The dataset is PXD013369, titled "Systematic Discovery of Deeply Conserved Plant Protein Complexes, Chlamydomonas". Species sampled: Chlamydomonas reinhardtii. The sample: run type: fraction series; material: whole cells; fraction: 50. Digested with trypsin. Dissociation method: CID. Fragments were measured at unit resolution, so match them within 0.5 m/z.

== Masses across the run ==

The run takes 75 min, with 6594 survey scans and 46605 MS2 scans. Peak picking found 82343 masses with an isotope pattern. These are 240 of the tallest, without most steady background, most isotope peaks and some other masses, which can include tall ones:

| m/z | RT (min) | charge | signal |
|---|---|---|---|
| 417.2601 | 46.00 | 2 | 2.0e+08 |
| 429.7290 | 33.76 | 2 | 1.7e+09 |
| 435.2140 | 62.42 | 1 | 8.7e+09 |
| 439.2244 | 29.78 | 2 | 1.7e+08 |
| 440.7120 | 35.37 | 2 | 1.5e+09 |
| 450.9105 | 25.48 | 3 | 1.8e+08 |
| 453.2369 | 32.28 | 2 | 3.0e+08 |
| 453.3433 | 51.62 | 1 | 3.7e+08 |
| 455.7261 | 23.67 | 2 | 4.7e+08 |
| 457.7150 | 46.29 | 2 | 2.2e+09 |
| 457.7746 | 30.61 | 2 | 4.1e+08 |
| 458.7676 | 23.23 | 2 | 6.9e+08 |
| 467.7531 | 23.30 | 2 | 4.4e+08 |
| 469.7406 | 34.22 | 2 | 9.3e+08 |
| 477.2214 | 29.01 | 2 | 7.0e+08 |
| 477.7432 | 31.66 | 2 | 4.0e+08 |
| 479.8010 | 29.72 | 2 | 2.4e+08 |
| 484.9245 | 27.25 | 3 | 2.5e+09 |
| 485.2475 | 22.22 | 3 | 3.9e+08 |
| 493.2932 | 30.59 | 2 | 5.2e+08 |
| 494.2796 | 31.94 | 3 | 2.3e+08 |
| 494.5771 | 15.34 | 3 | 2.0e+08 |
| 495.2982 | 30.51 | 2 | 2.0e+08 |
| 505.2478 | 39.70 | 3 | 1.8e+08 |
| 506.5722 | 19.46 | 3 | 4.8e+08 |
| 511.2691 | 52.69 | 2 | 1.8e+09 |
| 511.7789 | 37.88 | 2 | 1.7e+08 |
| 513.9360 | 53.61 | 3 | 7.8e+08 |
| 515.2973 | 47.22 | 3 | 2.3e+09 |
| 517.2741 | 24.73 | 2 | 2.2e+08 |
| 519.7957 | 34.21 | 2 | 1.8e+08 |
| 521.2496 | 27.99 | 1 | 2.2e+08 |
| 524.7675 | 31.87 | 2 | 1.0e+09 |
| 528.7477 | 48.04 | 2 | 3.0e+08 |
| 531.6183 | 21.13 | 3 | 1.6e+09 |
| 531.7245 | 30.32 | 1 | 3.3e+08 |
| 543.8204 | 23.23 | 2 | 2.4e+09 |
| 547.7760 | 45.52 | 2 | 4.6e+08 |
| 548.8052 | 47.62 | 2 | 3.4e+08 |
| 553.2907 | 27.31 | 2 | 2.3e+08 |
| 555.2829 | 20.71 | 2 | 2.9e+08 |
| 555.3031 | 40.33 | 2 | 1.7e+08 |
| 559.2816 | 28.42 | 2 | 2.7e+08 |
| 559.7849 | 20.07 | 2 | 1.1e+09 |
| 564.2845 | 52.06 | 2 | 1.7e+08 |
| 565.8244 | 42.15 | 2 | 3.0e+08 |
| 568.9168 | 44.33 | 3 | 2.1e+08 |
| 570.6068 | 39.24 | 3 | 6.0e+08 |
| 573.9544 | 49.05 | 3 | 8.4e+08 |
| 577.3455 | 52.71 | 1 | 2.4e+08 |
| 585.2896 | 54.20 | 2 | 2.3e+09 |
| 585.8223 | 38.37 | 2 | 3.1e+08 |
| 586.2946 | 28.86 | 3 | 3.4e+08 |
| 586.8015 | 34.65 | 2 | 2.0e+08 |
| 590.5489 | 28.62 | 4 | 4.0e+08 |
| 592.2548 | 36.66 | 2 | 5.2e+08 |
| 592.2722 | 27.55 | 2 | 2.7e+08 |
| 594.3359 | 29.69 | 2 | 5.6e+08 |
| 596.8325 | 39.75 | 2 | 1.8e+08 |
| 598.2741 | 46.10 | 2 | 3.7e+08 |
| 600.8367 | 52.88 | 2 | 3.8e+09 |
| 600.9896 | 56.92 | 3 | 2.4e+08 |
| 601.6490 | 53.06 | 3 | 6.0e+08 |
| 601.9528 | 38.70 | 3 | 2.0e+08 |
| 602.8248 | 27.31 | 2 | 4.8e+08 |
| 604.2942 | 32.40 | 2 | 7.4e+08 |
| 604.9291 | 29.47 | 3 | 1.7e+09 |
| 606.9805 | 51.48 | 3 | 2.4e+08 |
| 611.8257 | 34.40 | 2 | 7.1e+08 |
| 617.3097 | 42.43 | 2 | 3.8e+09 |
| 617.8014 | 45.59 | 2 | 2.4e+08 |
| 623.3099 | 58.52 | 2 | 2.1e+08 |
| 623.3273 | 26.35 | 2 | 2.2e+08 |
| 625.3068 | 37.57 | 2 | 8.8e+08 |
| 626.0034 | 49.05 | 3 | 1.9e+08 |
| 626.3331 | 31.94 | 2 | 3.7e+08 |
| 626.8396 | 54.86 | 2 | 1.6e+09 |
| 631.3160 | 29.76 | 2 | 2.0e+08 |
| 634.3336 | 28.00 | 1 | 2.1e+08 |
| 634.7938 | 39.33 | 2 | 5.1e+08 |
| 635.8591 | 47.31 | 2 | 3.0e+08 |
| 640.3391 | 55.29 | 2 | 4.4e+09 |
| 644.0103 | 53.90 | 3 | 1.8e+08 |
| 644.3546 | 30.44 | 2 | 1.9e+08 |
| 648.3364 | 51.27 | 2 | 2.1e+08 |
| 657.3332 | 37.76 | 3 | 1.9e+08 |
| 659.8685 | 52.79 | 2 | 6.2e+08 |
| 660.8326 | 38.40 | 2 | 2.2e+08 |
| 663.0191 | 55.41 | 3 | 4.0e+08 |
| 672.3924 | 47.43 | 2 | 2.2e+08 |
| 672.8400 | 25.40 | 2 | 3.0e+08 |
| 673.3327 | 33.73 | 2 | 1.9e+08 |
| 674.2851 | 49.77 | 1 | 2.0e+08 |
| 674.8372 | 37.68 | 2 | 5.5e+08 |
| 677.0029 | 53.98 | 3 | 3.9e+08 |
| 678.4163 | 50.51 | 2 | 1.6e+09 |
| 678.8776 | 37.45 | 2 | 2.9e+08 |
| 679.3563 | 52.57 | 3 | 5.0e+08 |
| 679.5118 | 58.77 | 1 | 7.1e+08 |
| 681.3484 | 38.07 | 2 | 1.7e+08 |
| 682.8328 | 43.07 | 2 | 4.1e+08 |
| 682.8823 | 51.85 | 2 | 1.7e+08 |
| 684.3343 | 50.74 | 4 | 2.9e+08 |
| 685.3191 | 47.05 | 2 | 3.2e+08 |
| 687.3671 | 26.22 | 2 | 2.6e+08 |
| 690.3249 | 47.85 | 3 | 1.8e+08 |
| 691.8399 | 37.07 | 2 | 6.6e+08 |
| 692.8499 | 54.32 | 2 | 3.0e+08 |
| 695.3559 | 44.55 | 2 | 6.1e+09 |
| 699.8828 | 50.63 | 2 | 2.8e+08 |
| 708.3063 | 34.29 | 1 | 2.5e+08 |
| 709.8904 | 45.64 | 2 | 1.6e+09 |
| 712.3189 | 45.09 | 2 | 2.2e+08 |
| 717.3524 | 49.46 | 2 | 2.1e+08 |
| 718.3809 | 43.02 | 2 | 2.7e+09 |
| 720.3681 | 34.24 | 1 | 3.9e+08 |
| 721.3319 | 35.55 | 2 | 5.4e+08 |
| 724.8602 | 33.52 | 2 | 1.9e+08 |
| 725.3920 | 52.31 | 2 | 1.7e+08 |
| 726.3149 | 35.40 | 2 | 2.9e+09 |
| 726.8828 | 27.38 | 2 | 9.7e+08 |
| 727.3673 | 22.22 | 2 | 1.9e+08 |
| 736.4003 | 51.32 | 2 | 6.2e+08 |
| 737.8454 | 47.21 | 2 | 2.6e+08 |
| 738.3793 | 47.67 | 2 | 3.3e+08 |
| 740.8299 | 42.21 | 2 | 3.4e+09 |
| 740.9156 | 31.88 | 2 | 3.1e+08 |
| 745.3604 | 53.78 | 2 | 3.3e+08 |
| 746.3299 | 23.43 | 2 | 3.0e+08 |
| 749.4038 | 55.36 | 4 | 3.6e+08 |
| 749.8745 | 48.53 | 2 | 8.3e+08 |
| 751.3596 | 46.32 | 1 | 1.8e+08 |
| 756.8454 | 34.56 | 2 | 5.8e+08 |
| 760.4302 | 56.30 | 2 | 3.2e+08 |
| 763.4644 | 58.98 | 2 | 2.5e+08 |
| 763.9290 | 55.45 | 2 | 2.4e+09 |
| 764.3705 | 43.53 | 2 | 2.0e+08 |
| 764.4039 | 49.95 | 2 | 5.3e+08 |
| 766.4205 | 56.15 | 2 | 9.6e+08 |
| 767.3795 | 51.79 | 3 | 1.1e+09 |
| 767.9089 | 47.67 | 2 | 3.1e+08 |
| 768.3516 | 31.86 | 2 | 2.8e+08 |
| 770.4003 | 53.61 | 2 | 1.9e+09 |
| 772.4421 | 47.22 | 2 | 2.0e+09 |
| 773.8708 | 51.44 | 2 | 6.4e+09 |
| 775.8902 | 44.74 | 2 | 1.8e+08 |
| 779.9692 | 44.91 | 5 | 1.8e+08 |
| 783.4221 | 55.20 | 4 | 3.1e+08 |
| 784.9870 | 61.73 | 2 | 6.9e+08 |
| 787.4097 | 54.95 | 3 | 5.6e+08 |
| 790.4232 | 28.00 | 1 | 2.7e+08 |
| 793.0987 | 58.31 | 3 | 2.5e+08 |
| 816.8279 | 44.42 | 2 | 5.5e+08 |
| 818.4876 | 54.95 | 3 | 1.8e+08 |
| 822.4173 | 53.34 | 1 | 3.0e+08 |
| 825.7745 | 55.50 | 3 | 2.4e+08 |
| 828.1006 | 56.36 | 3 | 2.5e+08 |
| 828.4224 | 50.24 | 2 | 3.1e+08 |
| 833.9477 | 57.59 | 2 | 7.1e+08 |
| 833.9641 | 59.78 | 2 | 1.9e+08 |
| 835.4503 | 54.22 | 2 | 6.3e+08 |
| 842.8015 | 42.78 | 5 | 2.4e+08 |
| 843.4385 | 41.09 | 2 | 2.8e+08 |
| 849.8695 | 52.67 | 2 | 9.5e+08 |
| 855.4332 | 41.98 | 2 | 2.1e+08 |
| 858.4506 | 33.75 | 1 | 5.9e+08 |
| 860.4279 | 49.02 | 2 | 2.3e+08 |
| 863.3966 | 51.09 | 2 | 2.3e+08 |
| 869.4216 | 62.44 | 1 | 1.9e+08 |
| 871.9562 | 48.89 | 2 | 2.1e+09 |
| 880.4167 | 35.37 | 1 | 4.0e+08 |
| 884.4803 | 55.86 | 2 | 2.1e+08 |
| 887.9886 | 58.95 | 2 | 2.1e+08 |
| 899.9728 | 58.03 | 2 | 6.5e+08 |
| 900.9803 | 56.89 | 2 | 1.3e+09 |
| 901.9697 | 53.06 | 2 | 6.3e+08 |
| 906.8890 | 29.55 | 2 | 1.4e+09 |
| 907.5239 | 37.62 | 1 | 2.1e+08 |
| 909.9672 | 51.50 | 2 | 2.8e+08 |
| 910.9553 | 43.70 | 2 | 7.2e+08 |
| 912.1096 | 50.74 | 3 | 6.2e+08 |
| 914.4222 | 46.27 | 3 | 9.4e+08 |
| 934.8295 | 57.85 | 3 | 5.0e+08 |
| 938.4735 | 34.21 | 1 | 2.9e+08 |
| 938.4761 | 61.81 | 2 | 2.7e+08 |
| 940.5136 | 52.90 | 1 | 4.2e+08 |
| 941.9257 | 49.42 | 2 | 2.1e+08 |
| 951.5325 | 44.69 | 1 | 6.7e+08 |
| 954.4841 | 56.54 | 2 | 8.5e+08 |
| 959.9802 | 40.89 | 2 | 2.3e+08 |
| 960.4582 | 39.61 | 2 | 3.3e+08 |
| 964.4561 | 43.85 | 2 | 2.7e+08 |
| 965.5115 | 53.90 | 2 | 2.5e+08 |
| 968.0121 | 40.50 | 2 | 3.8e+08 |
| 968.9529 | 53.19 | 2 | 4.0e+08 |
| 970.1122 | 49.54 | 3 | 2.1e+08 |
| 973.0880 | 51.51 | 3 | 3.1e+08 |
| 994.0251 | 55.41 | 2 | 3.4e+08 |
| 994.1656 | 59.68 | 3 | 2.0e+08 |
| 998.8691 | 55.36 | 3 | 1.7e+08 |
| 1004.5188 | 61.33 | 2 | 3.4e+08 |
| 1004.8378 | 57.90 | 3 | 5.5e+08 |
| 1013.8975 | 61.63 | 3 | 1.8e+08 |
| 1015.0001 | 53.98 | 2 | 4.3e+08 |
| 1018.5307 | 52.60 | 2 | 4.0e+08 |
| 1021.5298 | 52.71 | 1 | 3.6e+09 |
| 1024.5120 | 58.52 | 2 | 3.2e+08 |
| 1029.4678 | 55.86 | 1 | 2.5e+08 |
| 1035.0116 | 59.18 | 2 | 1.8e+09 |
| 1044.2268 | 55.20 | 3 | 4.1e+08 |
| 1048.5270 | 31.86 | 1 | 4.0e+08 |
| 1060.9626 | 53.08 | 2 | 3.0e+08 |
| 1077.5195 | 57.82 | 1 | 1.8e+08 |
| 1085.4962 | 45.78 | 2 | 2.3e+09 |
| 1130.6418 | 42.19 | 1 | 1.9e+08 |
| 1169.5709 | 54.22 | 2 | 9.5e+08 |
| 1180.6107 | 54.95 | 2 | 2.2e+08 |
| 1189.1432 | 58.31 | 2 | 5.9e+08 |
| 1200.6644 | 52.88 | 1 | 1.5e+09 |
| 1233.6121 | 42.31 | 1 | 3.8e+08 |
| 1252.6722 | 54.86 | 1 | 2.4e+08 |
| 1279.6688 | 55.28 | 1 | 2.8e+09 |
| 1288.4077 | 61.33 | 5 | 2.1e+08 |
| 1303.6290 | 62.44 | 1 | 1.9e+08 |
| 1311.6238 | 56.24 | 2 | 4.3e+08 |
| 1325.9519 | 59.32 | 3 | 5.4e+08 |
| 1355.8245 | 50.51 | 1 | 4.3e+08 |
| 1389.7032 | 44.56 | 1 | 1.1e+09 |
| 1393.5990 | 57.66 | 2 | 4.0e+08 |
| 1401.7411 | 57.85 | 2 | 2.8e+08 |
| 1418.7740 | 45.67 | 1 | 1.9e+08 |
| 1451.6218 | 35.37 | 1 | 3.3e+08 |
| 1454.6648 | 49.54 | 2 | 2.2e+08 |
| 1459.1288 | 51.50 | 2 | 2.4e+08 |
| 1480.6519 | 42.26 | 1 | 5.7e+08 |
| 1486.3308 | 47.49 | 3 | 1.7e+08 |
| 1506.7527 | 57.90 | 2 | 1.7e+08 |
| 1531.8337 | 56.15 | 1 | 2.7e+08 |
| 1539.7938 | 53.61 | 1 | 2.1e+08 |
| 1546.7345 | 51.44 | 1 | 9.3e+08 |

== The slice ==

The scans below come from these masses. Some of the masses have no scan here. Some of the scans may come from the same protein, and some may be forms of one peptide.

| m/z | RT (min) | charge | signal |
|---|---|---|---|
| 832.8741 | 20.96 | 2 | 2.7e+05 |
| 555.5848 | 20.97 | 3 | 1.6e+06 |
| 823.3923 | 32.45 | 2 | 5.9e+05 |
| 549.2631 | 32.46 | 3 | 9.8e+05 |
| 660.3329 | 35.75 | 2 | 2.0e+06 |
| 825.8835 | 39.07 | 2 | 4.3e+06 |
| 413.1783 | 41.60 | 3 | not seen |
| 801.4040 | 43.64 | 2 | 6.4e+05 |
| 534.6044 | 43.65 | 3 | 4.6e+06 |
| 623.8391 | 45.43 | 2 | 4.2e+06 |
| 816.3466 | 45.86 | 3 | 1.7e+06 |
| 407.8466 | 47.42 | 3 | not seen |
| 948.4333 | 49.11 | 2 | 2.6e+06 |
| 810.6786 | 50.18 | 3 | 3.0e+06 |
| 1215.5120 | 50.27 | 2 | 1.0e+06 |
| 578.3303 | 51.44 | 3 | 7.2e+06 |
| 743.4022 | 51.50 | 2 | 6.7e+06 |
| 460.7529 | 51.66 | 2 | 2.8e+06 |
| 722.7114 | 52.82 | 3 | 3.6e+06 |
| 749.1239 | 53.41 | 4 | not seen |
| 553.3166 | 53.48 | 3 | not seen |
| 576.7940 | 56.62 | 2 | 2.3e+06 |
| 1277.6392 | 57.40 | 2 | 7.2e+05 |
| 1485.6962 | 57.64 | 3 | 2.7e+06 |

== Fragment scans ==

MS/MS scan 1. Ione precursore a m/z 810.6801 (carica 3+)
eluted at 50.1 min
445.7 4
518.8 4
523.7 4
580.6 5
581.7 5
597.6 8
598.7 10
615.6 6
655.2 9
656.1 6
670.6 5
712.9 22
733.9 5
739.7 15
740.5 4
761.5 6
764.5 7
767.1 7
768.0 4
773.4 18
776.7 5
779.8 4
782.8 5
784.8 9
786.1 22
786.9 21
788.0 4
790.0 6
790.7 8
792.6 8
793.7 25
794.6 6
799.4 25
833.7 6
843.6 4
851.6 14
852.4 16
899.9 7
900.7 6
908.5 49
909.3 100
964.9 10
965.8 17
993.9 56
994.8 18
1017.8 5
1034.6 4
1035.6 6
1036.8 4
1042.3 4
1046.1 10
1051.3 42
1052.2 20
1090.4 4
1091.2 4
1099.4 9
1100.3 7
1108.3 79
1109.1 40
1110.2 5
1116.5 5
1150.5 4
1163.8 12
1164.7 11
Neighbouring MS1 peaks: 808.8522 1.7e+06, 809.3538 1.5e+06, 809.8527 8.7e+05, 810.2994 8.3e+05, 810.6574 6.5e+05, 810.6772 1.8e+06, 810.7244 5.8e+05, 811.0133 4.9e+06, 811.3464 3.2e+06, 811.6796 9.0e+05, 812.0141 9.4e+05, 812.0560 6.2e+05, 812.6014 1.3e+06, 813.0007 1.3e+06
Putative peptide: NTNDGINMFDGTDAMYFHGGPR
Estimated confidence: confident
Explained peaks: [(655.2, "y12(2+)"), (733.9, "b14(2+)"), (786.1, "y14(2+)"), (799.4, "b15(2+)"), (851.6, "y15(2+)"), (908.5, "y16(2+)"), (964.9, "y17(2+)"), (993.9, "y18(2+)"), (1035.6, "y9"), (1036.8, "y9+i"), (1051.3, "y19(2+) or b19(2+)"), (1108.3, "y20(2+)"), (1150.5, "y10")]

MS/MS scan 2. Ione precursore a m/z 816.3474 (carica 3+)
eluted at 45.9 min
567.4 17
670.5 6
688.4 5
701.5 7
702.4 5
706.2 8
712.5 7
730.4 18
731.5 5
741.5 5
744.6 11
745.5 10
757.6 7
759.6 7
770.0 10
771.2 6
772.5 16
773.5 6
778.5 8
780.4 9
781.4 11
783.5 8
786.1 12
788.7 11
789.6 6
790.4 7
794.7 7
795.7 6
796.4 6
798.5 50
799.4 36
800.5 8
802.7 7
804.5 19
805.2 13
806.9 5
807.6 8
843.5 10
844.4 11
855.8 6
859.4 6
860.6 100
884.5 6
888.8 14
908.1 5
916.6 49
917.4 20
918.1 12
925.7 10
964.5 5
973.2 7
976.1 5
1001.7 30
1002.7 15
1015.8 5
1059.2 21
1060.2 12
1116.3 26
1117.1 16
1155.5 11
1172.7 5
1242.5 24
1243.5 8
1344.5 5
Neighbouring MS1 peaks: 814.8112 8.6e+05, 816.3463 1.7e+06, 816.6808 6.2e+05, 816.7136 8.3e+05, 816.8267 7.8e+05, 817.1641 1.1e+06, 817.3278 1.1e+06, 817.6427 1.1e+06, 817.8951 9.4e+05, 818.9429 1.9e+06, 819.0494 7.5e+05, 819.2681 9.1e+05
Putative peptide: NTNDGINM(+15.99)FDGTDAMYFHGGPR at M+1
Estimated confidence: likely
Lower-ranked matches: NTNDGINMFDGTDAM(+15.99)YFHGGPR at M+1 [unlikely]
Explained peaks, taking the likeliest candidate: [(670.5, "y6"), (744.6, "y20(3+)"), (786.1, "y14(2+)"), (798.5, "b15-18(2+)"), (807.6, "b15(2+)"), (888.8, "b16(2+)"), (916.6, "y16(2+)"), (964.5, "y8"), (973.2, "y17(2+)"), (1001.7, "y18(2+)"), (1059.2, "y19(2+) or b19(2+)"), (1116.3, "y20(2+)")]

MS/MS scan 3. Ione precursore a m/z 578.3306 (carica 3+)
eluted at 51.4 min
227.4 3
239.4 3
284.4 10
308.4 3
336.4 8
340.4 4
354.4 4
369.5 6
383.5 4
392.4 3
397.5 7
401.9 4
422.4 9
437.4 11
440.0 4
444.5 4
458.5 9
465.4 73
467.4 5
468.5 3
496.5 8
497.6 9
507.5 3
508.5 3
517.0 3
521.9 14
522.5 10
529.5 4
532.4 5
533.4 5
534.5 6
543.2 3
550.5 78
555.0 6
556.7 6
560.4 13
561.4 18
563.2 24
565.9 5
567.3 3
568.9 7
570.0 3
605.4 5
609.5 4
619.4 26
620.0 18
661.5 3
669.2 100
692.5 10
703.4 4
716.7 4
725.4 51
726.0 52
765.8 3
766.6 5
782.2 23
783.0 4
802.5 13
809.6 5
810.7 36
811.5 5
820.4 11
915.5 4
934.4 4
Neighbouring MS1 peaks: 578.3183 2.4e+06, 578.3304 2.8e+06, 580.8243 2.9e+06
Putative peptide: LGIIVLMDIVHSHASK
Estimated confidence: confident
Explained peaks: [(284.4, "b3"), (397.5, "b4"), (496.5, "b5"), (497.6, "y9(2+)"), (521.9, "y14(3+)"), (563.2, "y10(2+)"), (609.5, "b6"), (619.4, "y11(2+)"), (669.2, "y12(2+)"), (725.4, "y13(2+)"), (782.2, "y14(2+)"), (810.7, "y15(2+)")]

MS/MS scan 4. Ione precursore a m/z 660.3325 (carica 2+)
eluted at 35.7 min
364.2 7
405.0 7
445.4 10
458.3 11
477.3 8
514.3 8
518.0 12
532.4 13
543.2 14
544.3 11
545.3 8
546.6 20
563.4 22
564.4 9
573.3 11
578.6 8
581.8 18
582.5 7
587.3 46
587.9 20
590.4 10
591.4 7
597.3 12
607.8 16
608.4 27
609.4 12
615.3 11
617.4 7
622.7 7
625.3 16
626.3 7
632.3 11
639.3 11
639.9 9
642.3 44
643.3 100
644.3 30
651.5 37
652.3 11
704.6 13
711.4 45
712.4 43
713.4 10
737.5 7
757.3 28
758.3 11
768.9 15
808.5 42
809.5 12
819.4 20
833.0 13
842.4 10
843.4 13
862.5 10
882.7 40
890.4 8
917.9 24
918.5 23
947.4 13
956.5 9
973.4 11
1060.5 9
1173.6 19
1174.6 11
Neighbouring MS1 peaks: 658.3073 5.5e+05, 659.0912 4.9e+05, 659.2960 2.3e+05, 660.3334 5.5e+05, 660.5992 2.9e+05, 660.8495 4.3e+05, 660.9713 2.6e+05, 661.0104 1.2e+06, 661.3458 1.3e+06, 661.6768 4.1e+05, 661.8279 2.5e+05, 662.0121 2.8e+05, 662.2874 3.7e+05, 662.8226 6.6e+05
Putative peptide: RWDLADSESLK
Estimated confidence: confident
Explained peaks: [(458.3, "b3"), (543.2, "a4"), (563.4, "y5"), (564.4, "y5+i"), (582.5, "y10(2+)"), (587.3, "b10(2+)"), (625.3, "b5-17"), (626.3, "b5-17+i"), (642.3, "b5"), (651.5, "prec-18(2+)"), (757.3, "b6"), (758.3, "b6+i"), (862.5, "y8"), (956.5, "b8-17"), (973.4, "b8"), (1060.5, "b9"), (1173.6, "b10"), (1174.6, "b10+i")]

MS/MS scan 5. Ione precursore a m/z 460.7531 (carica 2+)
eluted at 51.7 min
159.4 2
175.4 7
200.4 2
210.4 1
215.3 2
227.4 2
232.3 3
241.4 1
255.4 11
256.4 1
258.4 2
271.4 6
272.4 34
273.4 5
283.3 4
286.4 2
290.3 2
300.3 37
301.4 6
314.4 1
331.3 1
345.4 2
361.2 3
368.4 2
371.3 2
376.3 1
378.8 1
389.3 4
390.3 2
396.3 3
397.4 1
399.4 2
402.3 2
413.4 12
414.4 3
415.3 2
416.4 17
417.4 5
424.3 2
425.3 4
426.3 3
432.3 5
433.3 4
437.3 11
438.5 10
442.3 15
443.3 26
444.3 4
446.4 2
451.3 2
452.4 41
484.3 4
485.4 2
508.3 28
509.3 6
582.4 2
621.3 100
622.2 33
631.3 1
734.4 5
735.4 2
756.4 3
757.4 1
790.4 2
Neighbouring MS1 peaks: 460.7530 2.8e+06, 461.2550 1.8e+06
Putative peptide: WLLAFDR
Estimated confidence: confident
Explained peaks: [(272.4, "a2"), (300.3, "b2"), (413.4, "b3"), (414.4, "b3+i"), (437.3, "y3"), (484.3, "b4"), (485.4, "b4+i"), (508.3, "y4"), (509.3, "y4+i"), (621.3, "y5"), (622.2, "y5+i"), (734.4, "y6"), (735.4, "y6+i")]

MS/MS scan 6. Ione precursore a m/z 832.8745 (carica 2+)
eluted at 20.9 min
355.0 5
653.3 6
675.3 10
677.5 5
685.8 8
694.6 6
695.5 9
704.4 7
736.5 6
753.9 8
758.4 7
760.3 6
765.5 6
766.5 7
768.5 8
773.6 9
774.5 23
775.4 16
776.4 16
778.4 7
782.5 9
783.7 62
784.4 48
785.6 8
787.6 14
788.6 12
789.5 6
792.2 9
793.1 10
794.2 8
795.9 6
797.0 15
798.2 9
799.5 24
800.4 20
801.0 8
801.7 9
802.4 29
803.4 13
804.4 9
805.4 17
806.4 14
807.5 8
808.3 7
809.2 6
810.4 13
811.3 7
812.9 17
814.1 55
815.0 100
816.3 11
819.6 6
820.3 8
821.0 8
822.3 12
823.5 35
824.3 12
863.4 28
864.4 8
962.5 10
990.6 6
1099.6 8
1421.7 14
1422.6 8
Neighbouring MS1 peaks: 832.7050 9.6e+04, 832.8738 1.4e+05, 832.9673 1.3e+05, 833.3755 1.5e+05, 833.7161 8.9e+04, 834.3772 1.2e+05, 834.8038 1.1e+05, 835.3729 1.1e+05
Putative peptide: IYEC(+57.02)HVGMSSQEPK
Estimated confidence: confident
Explained peaks: [(675.3, "y6 or a5"), (774.5, "a6"), (776.4, "y13(2+)"), (802.4, "b6"), (803.4, "b6+i"), (806.4, "y7"), (807.5, "y7+i"), (823.5, "prec-18(2+)"), (863.4, "y8"), (864.4, "y8+i"), (962.5, "y9"), (990.6, "b8"), (1099.6, "y10"), (1421.7, "b12"), (1422.6, "b12+i")]

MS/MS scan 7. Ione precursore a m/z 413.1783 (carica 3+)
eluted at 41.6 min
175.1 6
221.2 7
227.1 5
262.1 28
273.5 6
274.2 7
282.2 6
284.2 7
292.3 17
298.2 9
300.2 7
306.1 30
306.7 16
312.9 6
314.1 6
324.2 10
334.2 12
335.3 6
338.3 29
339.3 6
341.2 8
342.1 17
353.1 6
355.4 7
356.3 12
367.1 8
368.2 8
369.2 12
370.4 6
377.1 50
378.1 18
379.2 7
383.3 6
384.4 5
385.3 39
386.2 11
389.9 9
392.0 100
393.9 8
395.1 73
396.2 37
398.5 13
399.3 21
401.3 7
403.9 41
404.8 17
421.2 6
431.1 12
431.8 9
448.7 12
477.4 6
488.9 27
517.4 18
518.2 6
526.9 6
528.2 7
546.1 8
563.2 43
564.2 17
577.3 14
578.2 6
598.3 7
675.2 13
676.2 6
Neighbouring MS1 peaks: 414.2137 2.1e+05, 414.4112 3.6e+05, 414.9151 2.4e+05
Putative peptide: GFHWM(+15.99)WDSR
Estimated confidence: confident
Explained peaks: [(175.1, "y1"), (262.1, "y2"), (282.2, "y4(2+)"), (314.1, "a3"), (324.2, "b3-18"), (338.3, "b5(2+)"), (342.1, "b3"), (377.1, "y3"), (378.1, "y3+i"), (431.1, "b6(2+)"), (448.7, "y6(2+)"), (488.9, "b7(2+)"), (517.4, "y7(2+)"), (528.2, "b4"), (563.2, "y4"), (564.2, "y4+i"), (675.2, "b5"), (676.2, "b5+i")]

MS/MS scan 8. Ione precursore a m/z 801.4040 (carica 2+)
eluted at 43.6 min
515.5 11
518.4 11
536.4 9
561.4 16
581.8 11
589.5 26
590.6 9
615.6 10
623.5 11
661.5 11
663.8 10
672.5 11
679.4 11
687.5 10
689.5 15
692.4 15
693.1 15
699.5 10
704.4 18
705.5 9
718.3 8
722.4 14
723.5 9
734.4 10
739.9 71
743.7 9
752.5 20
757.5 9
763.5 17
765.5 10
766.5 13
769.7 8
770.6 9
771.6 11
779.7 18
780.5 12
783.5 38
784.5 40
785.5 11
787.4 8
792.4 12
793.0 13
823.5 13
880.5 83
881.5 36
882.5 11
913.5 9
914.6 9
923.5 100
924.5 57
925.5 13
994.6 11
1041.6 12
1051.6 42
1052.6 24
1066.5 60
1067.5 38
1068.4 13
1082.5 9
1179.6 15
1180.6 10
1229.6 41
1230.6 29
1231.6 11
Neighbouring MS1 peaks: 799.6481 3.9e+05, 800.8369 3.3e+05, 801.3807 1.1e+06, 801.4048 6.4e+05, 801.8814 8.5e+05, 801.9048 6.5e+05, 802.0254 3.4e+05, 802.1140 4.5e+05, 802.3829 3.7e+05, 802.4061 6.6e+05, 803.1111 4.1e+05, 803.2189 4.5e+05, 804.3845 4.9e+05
Putative peptide: AFGFQGAPHQWISR
Estimated confidence: confident
Explained peaks: [(561.4, "y4"), (679.4, "b7"), (689.5, "y5"), (692.4, "y12(2+)"), (792.4, "prec-18(2+)"), (913.5, "b9"), (923.5, "y7"), (924.5, "y7+i"), (994.6, "y8"), (1041.6, "b10"), (1051.6, "y9"), (1052.6, "y9+i"), (1179.6, "y10"), (1180.6, "y10+i")]

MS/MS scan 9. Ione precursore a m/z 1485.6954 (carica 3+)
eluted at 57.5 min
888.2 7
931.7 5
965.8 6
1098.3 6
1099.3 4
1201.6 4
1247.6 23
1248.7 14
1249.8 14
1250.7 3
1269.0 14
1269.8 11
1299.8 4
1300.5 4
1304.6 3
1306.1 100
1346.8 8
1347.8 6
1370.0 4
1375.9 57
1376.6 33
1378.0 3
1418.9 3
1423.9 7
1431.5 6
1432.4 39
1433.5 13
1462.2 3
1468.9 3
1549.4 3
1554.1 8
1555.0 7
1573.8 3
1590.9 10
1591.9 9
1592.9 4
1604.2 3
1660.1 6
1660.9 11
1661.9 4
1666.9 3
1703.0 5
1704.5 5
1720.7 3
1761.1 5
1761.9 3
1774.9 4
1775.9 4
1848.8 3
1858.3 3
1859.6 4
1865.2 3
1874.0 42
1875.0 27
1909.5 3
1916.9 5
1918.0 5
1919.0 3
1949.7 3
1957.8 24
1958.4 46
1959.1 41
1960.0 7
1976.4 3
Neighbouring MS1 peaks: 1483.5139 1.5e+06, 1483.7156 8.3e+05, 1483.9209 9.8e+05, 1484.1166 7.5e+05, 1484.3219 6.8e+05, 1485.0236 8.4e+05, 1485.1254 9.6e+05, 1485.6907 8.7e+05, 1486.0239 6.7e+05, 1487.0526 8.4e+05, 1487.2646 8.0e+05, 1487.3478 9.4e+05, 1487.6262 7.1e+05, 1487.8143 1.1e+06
Putative peptide: ASGIPLPAPENSPDLMPTQPEDFWSPAMEVPYN(+0.98)YEYKDR at M+2
Estimated confidence: probable
Explained peaks: [(1269.0, "y20(2+)"), (1346.8, "b14"), (1375.9, "y35(3+)"), (1432.4, "y23(2+)"), (1590.9, "b16"), (1591.9, "b16+i"), (1775.9, "y14"), (1874.0, "y31(2+)"), (1909.5, "y32(2+)"), (1916.9, "b19"), (1918.0, "b19+i"), (1957.8, "y33(2+)")]

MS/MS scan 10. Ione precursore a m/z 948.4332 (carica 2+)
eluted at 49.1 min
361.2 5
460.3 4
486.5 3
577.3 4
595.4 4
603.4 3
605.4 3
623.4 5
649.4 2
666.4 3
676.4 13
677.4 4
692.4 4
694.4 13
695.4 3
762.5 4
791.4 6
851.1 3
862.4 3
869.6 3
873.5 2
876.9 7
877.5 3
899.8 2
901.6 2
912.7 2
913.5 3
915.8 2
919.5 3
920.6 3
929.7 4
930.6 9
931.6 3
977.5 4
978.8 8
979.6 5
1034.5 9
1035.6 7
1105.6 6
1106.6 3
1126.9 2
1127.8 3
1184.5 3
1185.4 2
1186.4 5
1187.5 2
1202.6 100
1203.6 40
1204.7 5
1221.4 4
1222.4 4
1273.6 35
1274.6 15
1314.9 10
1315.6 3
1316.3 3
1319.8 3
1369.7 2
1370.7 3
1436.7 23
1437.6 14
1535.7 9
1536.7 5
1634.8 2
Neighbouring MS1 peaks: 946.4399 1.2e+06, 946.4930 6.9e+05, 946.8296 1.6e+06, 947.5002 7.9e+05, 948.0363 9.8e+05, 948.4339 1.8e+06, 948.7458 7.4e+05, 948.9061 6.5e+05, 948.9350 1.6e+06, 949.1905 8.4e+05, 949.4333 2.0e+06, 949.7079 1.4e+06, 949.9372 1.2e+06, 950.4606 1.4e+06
Putative peptide: TC(+57.02)VVYAPAGWVDSEADR
Estimated confidence: confident
Explained peaks: [(460.3, "b4"), (577.3, "y5"), (595.4, "a5"), (605.4, "b5-18"), (623.4, "b5"), (666.4, "a6"), (676.4, "b6-18"), (692.4, "y6"), (694.4, "b6"), (695.4, "b6+i"), (862.4, "b8"), (919.5, "b9"), (977.5, "y8"), (1034.5, "y9"), (1035.6, "y9+i"), (1202.6, "y11"), (1203.6, "y11+i"), (1204.7, "b11"), (1273.6, "y12"), (1274.6, "y12+i"), (1436.7, "y13"), (1437.6, "y13+i"), (1535.7, "b14 or y14"), (1634.8, "y15")]

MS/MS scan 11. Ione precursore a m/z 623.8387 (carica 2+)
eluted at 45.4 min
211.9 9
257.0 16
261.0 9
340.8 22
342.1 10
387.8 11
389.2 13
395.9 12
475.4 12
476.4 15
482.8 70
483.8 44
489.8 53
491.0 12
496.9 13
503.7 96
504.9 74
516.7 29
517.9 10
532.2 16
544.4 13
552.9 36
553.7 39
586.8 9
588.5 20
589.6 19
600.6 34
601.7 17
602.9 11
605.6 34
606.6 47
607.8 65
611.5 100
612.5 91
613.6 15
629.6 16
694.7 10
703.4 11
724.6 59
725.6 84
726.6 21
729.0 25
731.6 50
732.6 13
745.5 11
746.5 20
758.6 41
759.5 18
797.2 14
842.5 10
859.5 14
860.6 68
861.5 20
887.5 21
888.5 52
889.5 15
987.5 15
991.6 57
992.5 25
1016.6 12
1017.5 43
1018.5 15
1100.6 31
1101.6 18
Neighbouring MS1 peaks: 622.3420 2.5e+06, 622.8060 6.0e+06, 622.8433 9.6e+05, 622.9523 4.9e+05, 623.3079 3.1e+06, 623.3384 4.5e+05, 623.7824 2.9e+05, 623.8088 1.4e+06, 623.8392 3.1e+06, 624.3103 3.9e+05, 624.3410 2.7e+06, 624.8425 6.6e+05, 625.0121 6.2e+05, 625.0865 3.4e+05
Putative peptide: AAIMELETQLK
Estimated confidence: confident
Explained peaks: [(552.9, "y9(2+)"), (588.5, "y10(2+)"), (611.5, "b6-18"), (629.6, "b6"), (731.6, "y6"), (732.6, "y6+i"), (758.6, "b7"), (759.5, "b7+i"), (859.5, "b8"), (860.6, "y7"), (861.5, "y7+i"), (987.5, "b9"), (991.6, "y8"), (992.5, "y8+i"), (1100.6, "b10"), (1101.6, "b10+i")]

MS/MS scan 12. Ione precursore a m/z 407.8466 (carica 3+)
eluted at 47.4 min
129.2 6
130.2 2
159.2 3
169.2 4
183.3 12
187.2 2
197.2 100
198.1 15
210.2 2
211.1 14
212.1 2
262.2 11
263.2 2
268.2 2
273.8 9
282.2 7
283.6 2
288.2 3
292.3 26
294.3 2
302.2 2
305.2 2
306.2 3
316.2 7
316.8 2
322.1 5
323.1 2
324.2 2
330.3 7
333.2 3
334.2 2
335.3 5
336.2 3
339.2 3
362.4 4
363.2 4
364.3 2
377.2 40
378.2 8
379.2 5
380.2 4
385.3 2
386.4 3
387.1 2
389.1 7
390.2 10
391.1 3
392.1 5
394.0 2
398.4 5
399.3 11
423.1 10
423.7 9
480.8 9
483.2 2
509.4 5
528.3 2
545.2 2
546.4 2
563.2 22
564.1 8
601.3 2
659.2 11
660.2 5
Compared with scan 7, the neutral mass is about 16.00 Da lighter. Recurring here: that scan's b4, y2, y3, y4 and y4(2+). Moved by the same mass, divided by the ion's charge: that scan's b5 to 659.2, b6(2+) to 423.1, b7(2+) to 480.8, y7(2+) to 509.4.
Putative peptide: GFHWMWDSR
Estimated confidence: confident
Explained peaks: [(159.2, "W immonium"), (262.2, "y2"), (282.2, "y4(2+)"), (377.2, "y3"), (378.2, "y3+i"), (423.1, "b6(2+)"), (480.8, "b7(2+)"), (509.4, "y7(2+)"), (528.3, "b4"), (563.2, "y4"), (564.1, "y4+i"), (659.2, "b5"), (660.2, "b5+i")]

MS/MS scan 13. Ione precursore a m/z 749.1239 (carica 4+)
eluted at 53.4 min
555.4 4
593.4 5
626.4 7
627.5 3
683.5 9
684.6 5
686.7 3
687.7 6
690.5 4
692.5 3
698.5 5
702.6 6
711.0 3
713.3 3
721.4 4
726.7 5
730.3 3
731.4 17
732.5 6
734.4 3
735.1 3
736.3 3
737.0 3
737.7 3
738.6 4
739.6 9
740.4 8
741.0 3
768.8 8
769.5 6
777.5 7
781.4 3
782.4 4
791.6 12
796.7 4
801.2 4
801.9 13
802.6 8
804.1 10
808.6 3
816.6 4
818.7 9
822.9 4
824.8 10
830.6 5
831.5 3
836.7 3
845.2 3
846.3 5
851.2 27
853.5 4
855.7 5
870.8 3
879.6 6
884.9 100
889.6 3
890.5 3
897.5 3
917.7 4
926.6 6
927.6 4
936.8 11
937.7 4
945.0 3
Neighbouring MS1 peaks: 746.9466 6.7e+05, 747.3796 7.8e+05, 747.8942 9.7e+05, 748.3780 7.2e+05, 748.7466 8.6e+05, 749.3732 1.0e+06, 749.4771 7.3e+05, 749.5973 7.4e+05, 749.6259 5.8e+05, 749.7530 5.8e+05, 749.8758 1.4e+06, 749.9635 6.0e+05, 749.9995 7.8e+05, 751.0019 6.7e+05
Putative peptide: DAGVTFVAQPMAHDNRPFSFLVYAPSR
Estimated confidence: probable
Explained peaks: [(593.4, "y5"), (801.9, "y21(3+)"), (884.9, "y23(3+)"), (936.8, "y25(3+)")]

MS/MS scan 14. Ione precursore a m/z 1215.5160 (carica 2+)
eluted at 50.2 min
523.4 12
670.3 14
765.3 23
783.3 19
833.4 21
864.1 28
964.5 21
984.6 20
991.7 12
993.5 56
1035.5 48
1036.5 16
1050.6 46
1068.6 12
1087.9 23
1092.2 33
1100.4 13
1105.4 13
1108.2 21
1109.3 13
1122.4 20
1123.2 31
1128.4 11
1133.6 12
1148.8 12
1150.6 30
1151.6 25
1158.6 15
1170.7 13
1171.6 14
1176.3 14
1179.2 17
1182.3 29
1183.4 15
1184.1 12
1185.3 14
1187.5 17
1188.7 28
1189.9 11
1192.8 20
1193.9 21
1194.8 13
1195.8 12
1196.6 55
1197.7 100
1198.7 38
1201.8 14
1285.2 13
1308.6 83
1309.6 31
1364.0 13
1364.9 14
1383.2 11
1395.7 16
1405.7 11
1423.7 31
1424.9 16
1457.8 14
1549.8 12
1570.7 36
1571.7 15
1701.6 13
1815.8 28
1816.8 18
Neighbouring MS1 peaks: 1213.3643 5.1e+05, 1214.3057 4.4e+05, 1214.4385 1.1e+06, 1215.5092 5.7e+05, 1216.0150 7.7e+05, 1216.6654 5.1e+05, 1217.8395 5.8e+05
Same neutral mass as scan 1, at another charge and at about the same time. Recurring here: scan 1's y9, y10, y18(2+) and y20(2+).
Putative peptide: NTNDGINMFDGTDAMYFHGGPR
Estimated confidence: confident
Explained peaks: [(523.4, "y5"), (670.3, "y6"), (833.4, "y7"), (964.5, "y8"), (993.5, "y18(2+)"), (1035.5, "y9"), (1036.5, "y9+i"), (1105.4, "b10-17"), (1108.2, "y20(2+)"), (1122.4, "b10"), (1150.6, "y10"), (1151.6, "y10+i"), (1158.6, "y21(2+)"), (1308.6, "y12"), (1309.6, "y12+i"), (1395.7, "b13"), (1423.7, "y13"), (1424.9, "y13+i"), (1570.7, "y14"), (1571.7, "y14+i"), (1701.6, "y15"), (1815.8, "y16"), (1816.8, "y16+i")]

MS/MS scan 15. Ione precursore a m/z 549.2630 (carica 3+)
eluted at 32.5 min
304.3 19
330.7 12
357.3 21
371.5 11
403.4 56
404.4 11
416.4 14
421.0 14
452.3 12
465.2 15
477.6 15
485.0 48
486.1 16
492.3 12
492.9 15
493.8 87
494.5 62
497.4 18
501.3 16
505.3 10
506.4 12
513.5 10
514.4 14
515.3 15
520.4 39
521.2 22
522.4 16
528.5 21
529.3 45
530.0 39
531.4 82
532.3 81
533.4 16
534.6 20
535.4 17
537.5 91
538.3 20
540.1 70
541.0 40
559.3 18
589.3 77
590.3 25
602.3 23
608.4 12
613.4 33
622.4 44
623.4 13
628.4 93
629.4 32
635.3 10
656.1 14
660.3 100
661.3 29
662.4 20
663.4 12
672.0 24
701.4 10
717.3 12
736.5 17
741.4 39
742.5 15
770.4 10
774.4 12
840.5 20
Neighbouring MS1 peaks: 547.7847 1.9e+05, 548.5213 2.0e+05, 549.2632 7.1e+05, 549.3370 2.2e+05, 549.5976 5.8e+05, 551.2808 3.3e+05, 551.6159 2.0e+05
Putative peptide: C(+57.02)RLETPDGQWVER
Estimated confidence: confident
Explained peaks: [(304.3, "y2"), (330.7, "b5(2+)"), (403.4, "y3"), (404.4, "y3+i"), (465.2, "b8(2+)"), (493.8, "y8(2+)"), (529.3, "b9(2+)"), (559.3, "b4"), (589.3, "y4"), (590.3, "y4+i"), (622.4, "b10(2+)"), (660.3, "b5"), (661.3, "b5+i"), (672.0, "b11(2+)"), (717.3, "y5"), (736.5, "b12(2+)"), (774.4, "y6")]

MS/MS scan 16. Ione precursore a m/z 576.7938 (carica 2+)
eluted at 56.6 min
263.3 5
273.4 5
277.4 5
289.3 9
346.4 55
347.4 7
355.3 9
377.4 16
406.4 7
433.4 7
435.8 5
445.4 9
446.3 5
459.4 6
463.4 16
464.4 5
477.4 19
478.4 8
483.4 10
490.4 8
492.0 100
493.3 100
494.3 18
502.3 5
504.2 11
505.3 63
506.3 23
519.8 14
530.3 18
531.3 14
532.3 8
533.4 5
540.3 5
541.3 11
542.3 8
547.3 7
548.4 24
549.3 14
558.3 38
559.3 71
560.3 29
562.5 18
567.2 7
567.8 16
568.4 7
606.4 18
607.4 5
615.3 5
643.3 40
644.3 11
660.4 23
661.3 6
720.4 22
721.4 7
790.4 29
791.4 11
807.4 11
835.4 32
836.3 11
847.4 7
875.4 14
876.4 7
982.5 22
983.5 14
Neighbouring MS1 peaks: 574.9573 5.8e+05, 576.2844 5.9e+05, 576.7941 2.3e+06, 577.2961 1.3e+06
Putative peptide: GLFDNLFGGGR
Estimated confidence: confident
Explained peaks: [(289.3, "y3"), (346.4, "y4"), (433.4, "b4"), (492.0, "y9(2+)"), (493.3, "y5"), (494.3, "y5+i"), (530.3, "b5-17"), (547.3, "b5"), (548.4, "y10(2+)"), (567.8, "prec-18(2+)"), (606.4, "y6"), (607.4, "y6+i"), (643.3, "b6-17"), (644.3, "b6-17+i"), (660.4, "b6"), (661.3, "b6+i"), (720.4, "y7"), (721.4, "y7+i"), (790.4, "b7-17"), (791.4, "b7-17+i"), (807.4, "b7"), (835.4, "y8"), (836.3, "y8+i"), (847.4, "b8-17"), (982.5, "y9"), (983.5, "y9+i")]

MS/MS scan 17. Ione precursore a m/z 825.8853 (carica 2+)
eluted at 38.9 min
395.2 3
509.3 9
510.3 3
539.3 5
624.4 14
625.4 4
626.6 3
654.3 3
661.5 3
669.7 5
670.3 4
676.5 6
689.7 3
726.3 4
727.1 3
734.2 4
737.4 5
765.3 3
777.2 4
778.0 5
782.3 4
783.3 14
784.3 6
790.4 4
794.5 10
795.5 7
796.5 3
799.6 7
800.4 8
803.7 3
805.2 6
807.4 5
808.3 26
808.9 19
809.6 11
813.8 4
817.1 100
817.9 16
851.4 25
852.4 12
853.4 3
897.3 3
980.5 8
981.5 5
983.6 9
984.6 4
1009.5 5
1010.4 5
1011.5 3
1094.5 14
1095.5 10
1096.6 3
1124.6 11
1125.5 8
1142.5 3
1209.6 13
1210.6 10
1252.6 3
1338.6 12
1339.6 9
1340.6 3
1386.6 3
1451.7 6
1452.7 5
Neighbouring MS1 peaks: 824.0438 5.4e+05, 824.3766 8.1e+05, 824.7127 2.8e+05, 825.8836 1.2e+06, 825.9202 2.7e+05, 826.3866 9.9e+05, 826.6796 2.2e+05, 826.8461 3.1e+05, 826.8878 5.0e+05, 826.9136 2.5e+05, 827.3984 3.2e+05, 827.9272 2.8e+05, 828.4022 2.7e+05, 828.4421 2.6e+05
Putative peptide: QAIEDNEGGLDNFTK
Estimated confidence: confident
Explained peaks: [(395.2, "y3"), (509.3, "y4"), (510.3, "y4+i"), (539.3, "b5-18"), (624.4, "y5"), (625.4, "y5+i"), (654.3, "b6-17"), (737.4, "y6"), (782.3, "b7-18"), (783.3, "b7-17"), (784.3, "b7-17+i"), (794.5, "y7"), (800.4, "b7"), (817.1, "prec-18(2+)"), (851.4, "y8"), (852.4, "y8+i"), (897.3, "b9-17"), (980.5, "y9"), (981.5, "y9+i"), (1009.5, "b10-18"), (1010.4, "b10-17"), (1011.5, "b10-17+i"), (1094.5, "y10"), (1095.5, "y10+i"), (1124.6, "b11-18"), (1142.5, "b11"), (1209.6, "y11"), (1210.6, "y11+i"), (1338.6, "y12"), (1339.6, "y12+i"), (1386.6, "b13-17"), (1451.7, "y13"), (1452.7, "y13+i")]

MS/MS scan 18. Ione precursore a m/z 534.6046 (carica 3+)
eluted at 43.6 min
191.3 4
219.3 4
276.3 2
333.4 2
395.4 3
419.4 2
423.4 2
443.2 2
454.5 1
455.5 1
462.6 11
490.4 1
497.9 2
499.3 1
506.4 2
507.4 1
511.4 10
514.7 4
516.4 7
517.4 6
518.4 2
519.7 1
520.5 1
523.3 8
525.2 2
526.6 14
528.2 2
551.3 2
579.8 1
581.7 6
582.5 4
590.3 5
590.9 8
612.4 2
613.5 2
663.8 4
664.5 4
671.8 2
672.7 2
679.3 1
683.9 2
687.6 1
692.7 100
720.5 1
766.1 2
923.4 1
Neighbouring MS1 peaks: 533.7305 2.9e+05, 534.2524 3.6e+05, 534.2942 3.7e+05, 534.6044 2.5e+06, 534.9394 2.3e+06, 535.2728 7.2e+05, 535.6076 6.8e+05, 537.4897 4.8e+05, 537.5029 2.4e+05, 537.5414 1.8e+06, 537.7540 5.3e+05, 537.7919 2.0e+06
Putative peptide: AFGFQGAPHQWISR
Estimated confidence: confident
Explained peaks: [(191.3, "a2"), (219.3, "b2"), (395.4, "a4"), (423.4, "b4"), (462.6, "y7(2+)"), (511.4, "y13(3+)"), (526.6, "y9(2+)"), (663.8, "y11(2+)"), (692.7, "y12(2+)")]

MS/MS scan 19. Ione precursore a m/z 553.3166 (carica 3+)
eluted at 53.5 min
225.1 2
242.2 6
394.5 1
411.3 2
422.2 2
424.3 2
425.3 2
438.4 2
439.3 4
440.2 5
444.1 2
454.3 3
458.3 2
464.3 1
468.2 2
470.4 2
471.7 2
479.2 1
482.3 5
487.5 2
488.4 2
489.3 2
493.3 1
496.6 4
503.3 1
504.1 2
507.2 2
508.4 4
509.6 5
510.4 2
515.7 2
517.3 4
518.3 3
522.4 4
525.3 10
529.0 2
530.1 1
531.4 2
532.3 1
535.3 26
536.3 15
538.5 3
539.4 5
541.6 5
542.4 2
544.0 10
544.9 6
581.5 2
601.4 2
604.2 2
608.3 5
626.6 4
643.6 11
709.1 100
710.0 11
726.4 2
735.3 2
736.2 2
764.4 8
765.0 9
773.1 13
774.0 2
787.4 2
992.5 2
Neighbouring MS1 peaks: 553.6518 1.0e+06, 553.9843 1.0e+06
Putative peptide: LQMAIADKWIEVLK
Estimated confidence: confident
Explained peaks: [(225.1, "b2-17"), (488.4, "y4"), (643.6, "y11(2+)"), (709.1, "y12(2+)"), (773.1, "y13(2+)"), (787.4, "y6")]

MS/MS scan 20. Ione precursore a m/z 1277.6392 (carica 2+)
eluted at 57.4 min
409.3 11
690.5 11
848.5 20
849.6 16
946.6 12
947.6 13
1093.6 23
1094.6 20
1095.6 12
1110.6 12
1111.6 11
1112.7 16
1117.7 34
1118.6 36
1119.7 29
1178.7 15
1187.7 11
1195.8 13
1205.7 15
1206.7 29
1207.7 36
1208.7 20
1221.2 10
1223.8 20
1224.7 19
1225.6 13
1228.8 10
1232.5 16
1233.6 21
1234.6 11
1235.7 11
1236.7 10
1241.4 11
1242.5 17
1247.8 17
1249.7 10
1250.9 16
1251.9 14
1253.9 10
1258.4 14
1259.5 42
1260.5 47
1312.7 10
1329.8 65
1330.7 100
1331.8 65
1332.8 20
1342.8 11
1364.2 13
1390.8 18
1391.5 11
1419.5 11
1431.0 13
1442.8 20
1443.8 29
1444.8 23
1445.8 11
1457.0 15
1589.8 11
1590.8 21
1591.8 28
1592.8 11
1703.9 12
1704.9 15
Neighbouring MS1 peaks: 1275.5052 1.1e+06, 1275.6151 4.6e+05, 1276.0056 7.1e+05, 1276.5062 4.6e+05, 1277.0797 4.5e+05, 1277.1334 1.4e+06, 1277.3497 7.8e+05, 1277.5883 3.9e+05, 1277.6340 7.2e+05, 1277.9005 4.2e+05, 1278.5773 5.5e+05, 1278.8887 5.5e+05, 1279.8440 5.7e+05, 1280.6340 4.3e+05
Putative peptide: NTYGVWELFLPDGPDGTPAIPHR at M+2
Estimated confidence: probable
Explained peaks: [(409.3, "y3"), (690.5, "y6"), (848.5, "y8"), (946.6, "b8-17 or y9-17"), (1093.6, "b9-17"), (1094.6, "b9-17+i"), (1110.6, "b9"), (1117.7, "y11"), (1195.8, "a10"), (1205.7, "b10-18"), (1206.7, "b10-17"), (1223.8, "b10"), (1224.7, "b10+i"), (1312.7, "y13-17"), (1329.8, "y13"), (1442.8, "y14"), (1589.8, "b14 or y15"), (1704.9, "b15")]

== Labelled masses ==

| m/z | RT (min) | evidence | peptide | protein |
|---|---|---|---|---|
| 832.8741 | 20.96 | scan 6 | IYEC(+57.02)HVGMSSQEPK | 1,4-alpha-glucan branching enzyme (A0A2K3DNA7) |
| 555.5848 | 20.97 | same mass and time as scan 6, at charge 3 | IYEC(+57.02)HVGMSSQEPK | 1,4-alpha-glucan branching enzyme (A0A2K3DNA7) |
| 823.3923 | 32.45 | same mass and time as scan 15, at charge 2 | C(+57.02)RLETPDGQWVER | 1,4-alpha-glucan branching enzyme (A0A2K3DNA7) |
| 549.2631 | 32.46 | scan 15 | C(+57.02)RLETPDGQWVER | 1,4-alpha-glucan branching enzyme (A0A2K3DNA7) |
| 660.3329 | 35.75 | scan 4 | RWDLADSESLK | 1,4-alpha-glucan branching enzyme (A0A2K3DNA7) |
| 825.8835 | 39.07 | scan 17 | QAIEDNEGGLDNFTK | 1,4-alpha-glucan branching enzyme (A0A2K3DNA7) |
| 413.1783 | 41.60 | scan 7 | GFHWM(+15.99)WDSR | 1,4-alpha-glucan branching enzyme (A0A2K3DNA7) |
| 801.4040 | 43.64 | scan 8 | AFGFQGAPHQWISR | 1,4-alpha-glucan branching enzyme (A0A2K3DNA7) |
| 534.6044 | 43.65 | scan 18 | AFGFQGAPHQWISR | 1,4-alpha-glucan branching enzyme (A0A2K3DNA7) |
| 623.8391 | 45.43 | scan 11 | AAIMELETQLK | 1,4-alpha-glucan branching enzyme (A0A2K3DNA7) |
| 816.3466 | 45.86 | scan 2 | NTNDGINM(+15.99)FDGTDAMYFHGGPR at M+1 (site uncertain) | 1,4-alpha-glucan branching enzyme (A0A2K3DNA7) |
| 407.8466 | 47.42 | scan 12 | GFHWMWDSR | 1,4-alpha-glucan branching enzyme (A0A2K3DNA7) |
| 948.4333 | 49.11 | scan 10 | TC(+57.02)VVYAPAGWVDSEADR | 1,4-alpha-glucan branching enzyme (A0A2K3DNA7) |
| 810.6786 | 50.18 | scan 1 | NTNDGINMFDGTDAMYFHGGPR | 1,4-alpha-glucan branching enzyme (A0A2K3DNA7) |
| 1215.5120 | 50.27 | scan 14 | NTNDGINMFDGTDAMYFHGGPR | 1,4-alpha-glucan branching enzyme (A0A2K3DNA7) |
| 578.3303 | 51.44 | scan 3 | LGIIVLMDIVHSHASK | 1,4-alpha-glucan branching enzyme (A0A2K3DNA7) |
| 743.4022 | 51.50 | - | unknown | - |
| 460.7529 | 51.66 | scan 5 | WLLAFDR | 1,4-alpha-glucan branching enzyme (A0A2K3DNA7) |
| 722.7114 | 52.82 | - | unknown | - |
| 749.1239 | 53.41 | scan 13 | DAGVTFVAQPMAHDNRPFSFLVYAPSR | 1,4-alpha-glucan branching enzyme (A0A2K3DNA7) |
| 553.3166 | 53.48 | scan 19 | LQMAIADKWIEVLK | 1,4-alpha-glucan branching enzyme (A0A2K3DNA7) |
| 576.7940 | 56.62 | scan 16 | GLFDNLFGGGR | Uncharacterized protein (A0A2K3DC38) |
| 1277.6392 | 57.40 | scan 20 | NTYGVWELFLPDGPDGTPAIPHR at M+2 | 1,4-alpha-glucan branching enzyme (A0A2K3DNA7) |
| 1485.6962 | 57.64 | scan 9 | ASGIPLPAPENSPDLMPTQPEDFWSPAMEVPYN(+0.98)YEYKDR at M+2 | 1,4-alpha-glucan branching enzyme (A0A2K3DNA7) |

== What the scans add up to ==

- Scans 1, 2, 3, 4, 5, 6, 7, 8, 9, 10, 11, 12, 13, 14, 15, 17, 18, 19 and 20: 15 peptides of 1,4-alpha-glucan branching enzyme (CHLRE_06g270100v5, A0A2K3DNA7). These scans cover residues 79-128, 169-183, 233-255, 260-272, 326-339, 406-452, 562-575, 707-717, 720-726, 734-747 and 807-850 of its 869 residues.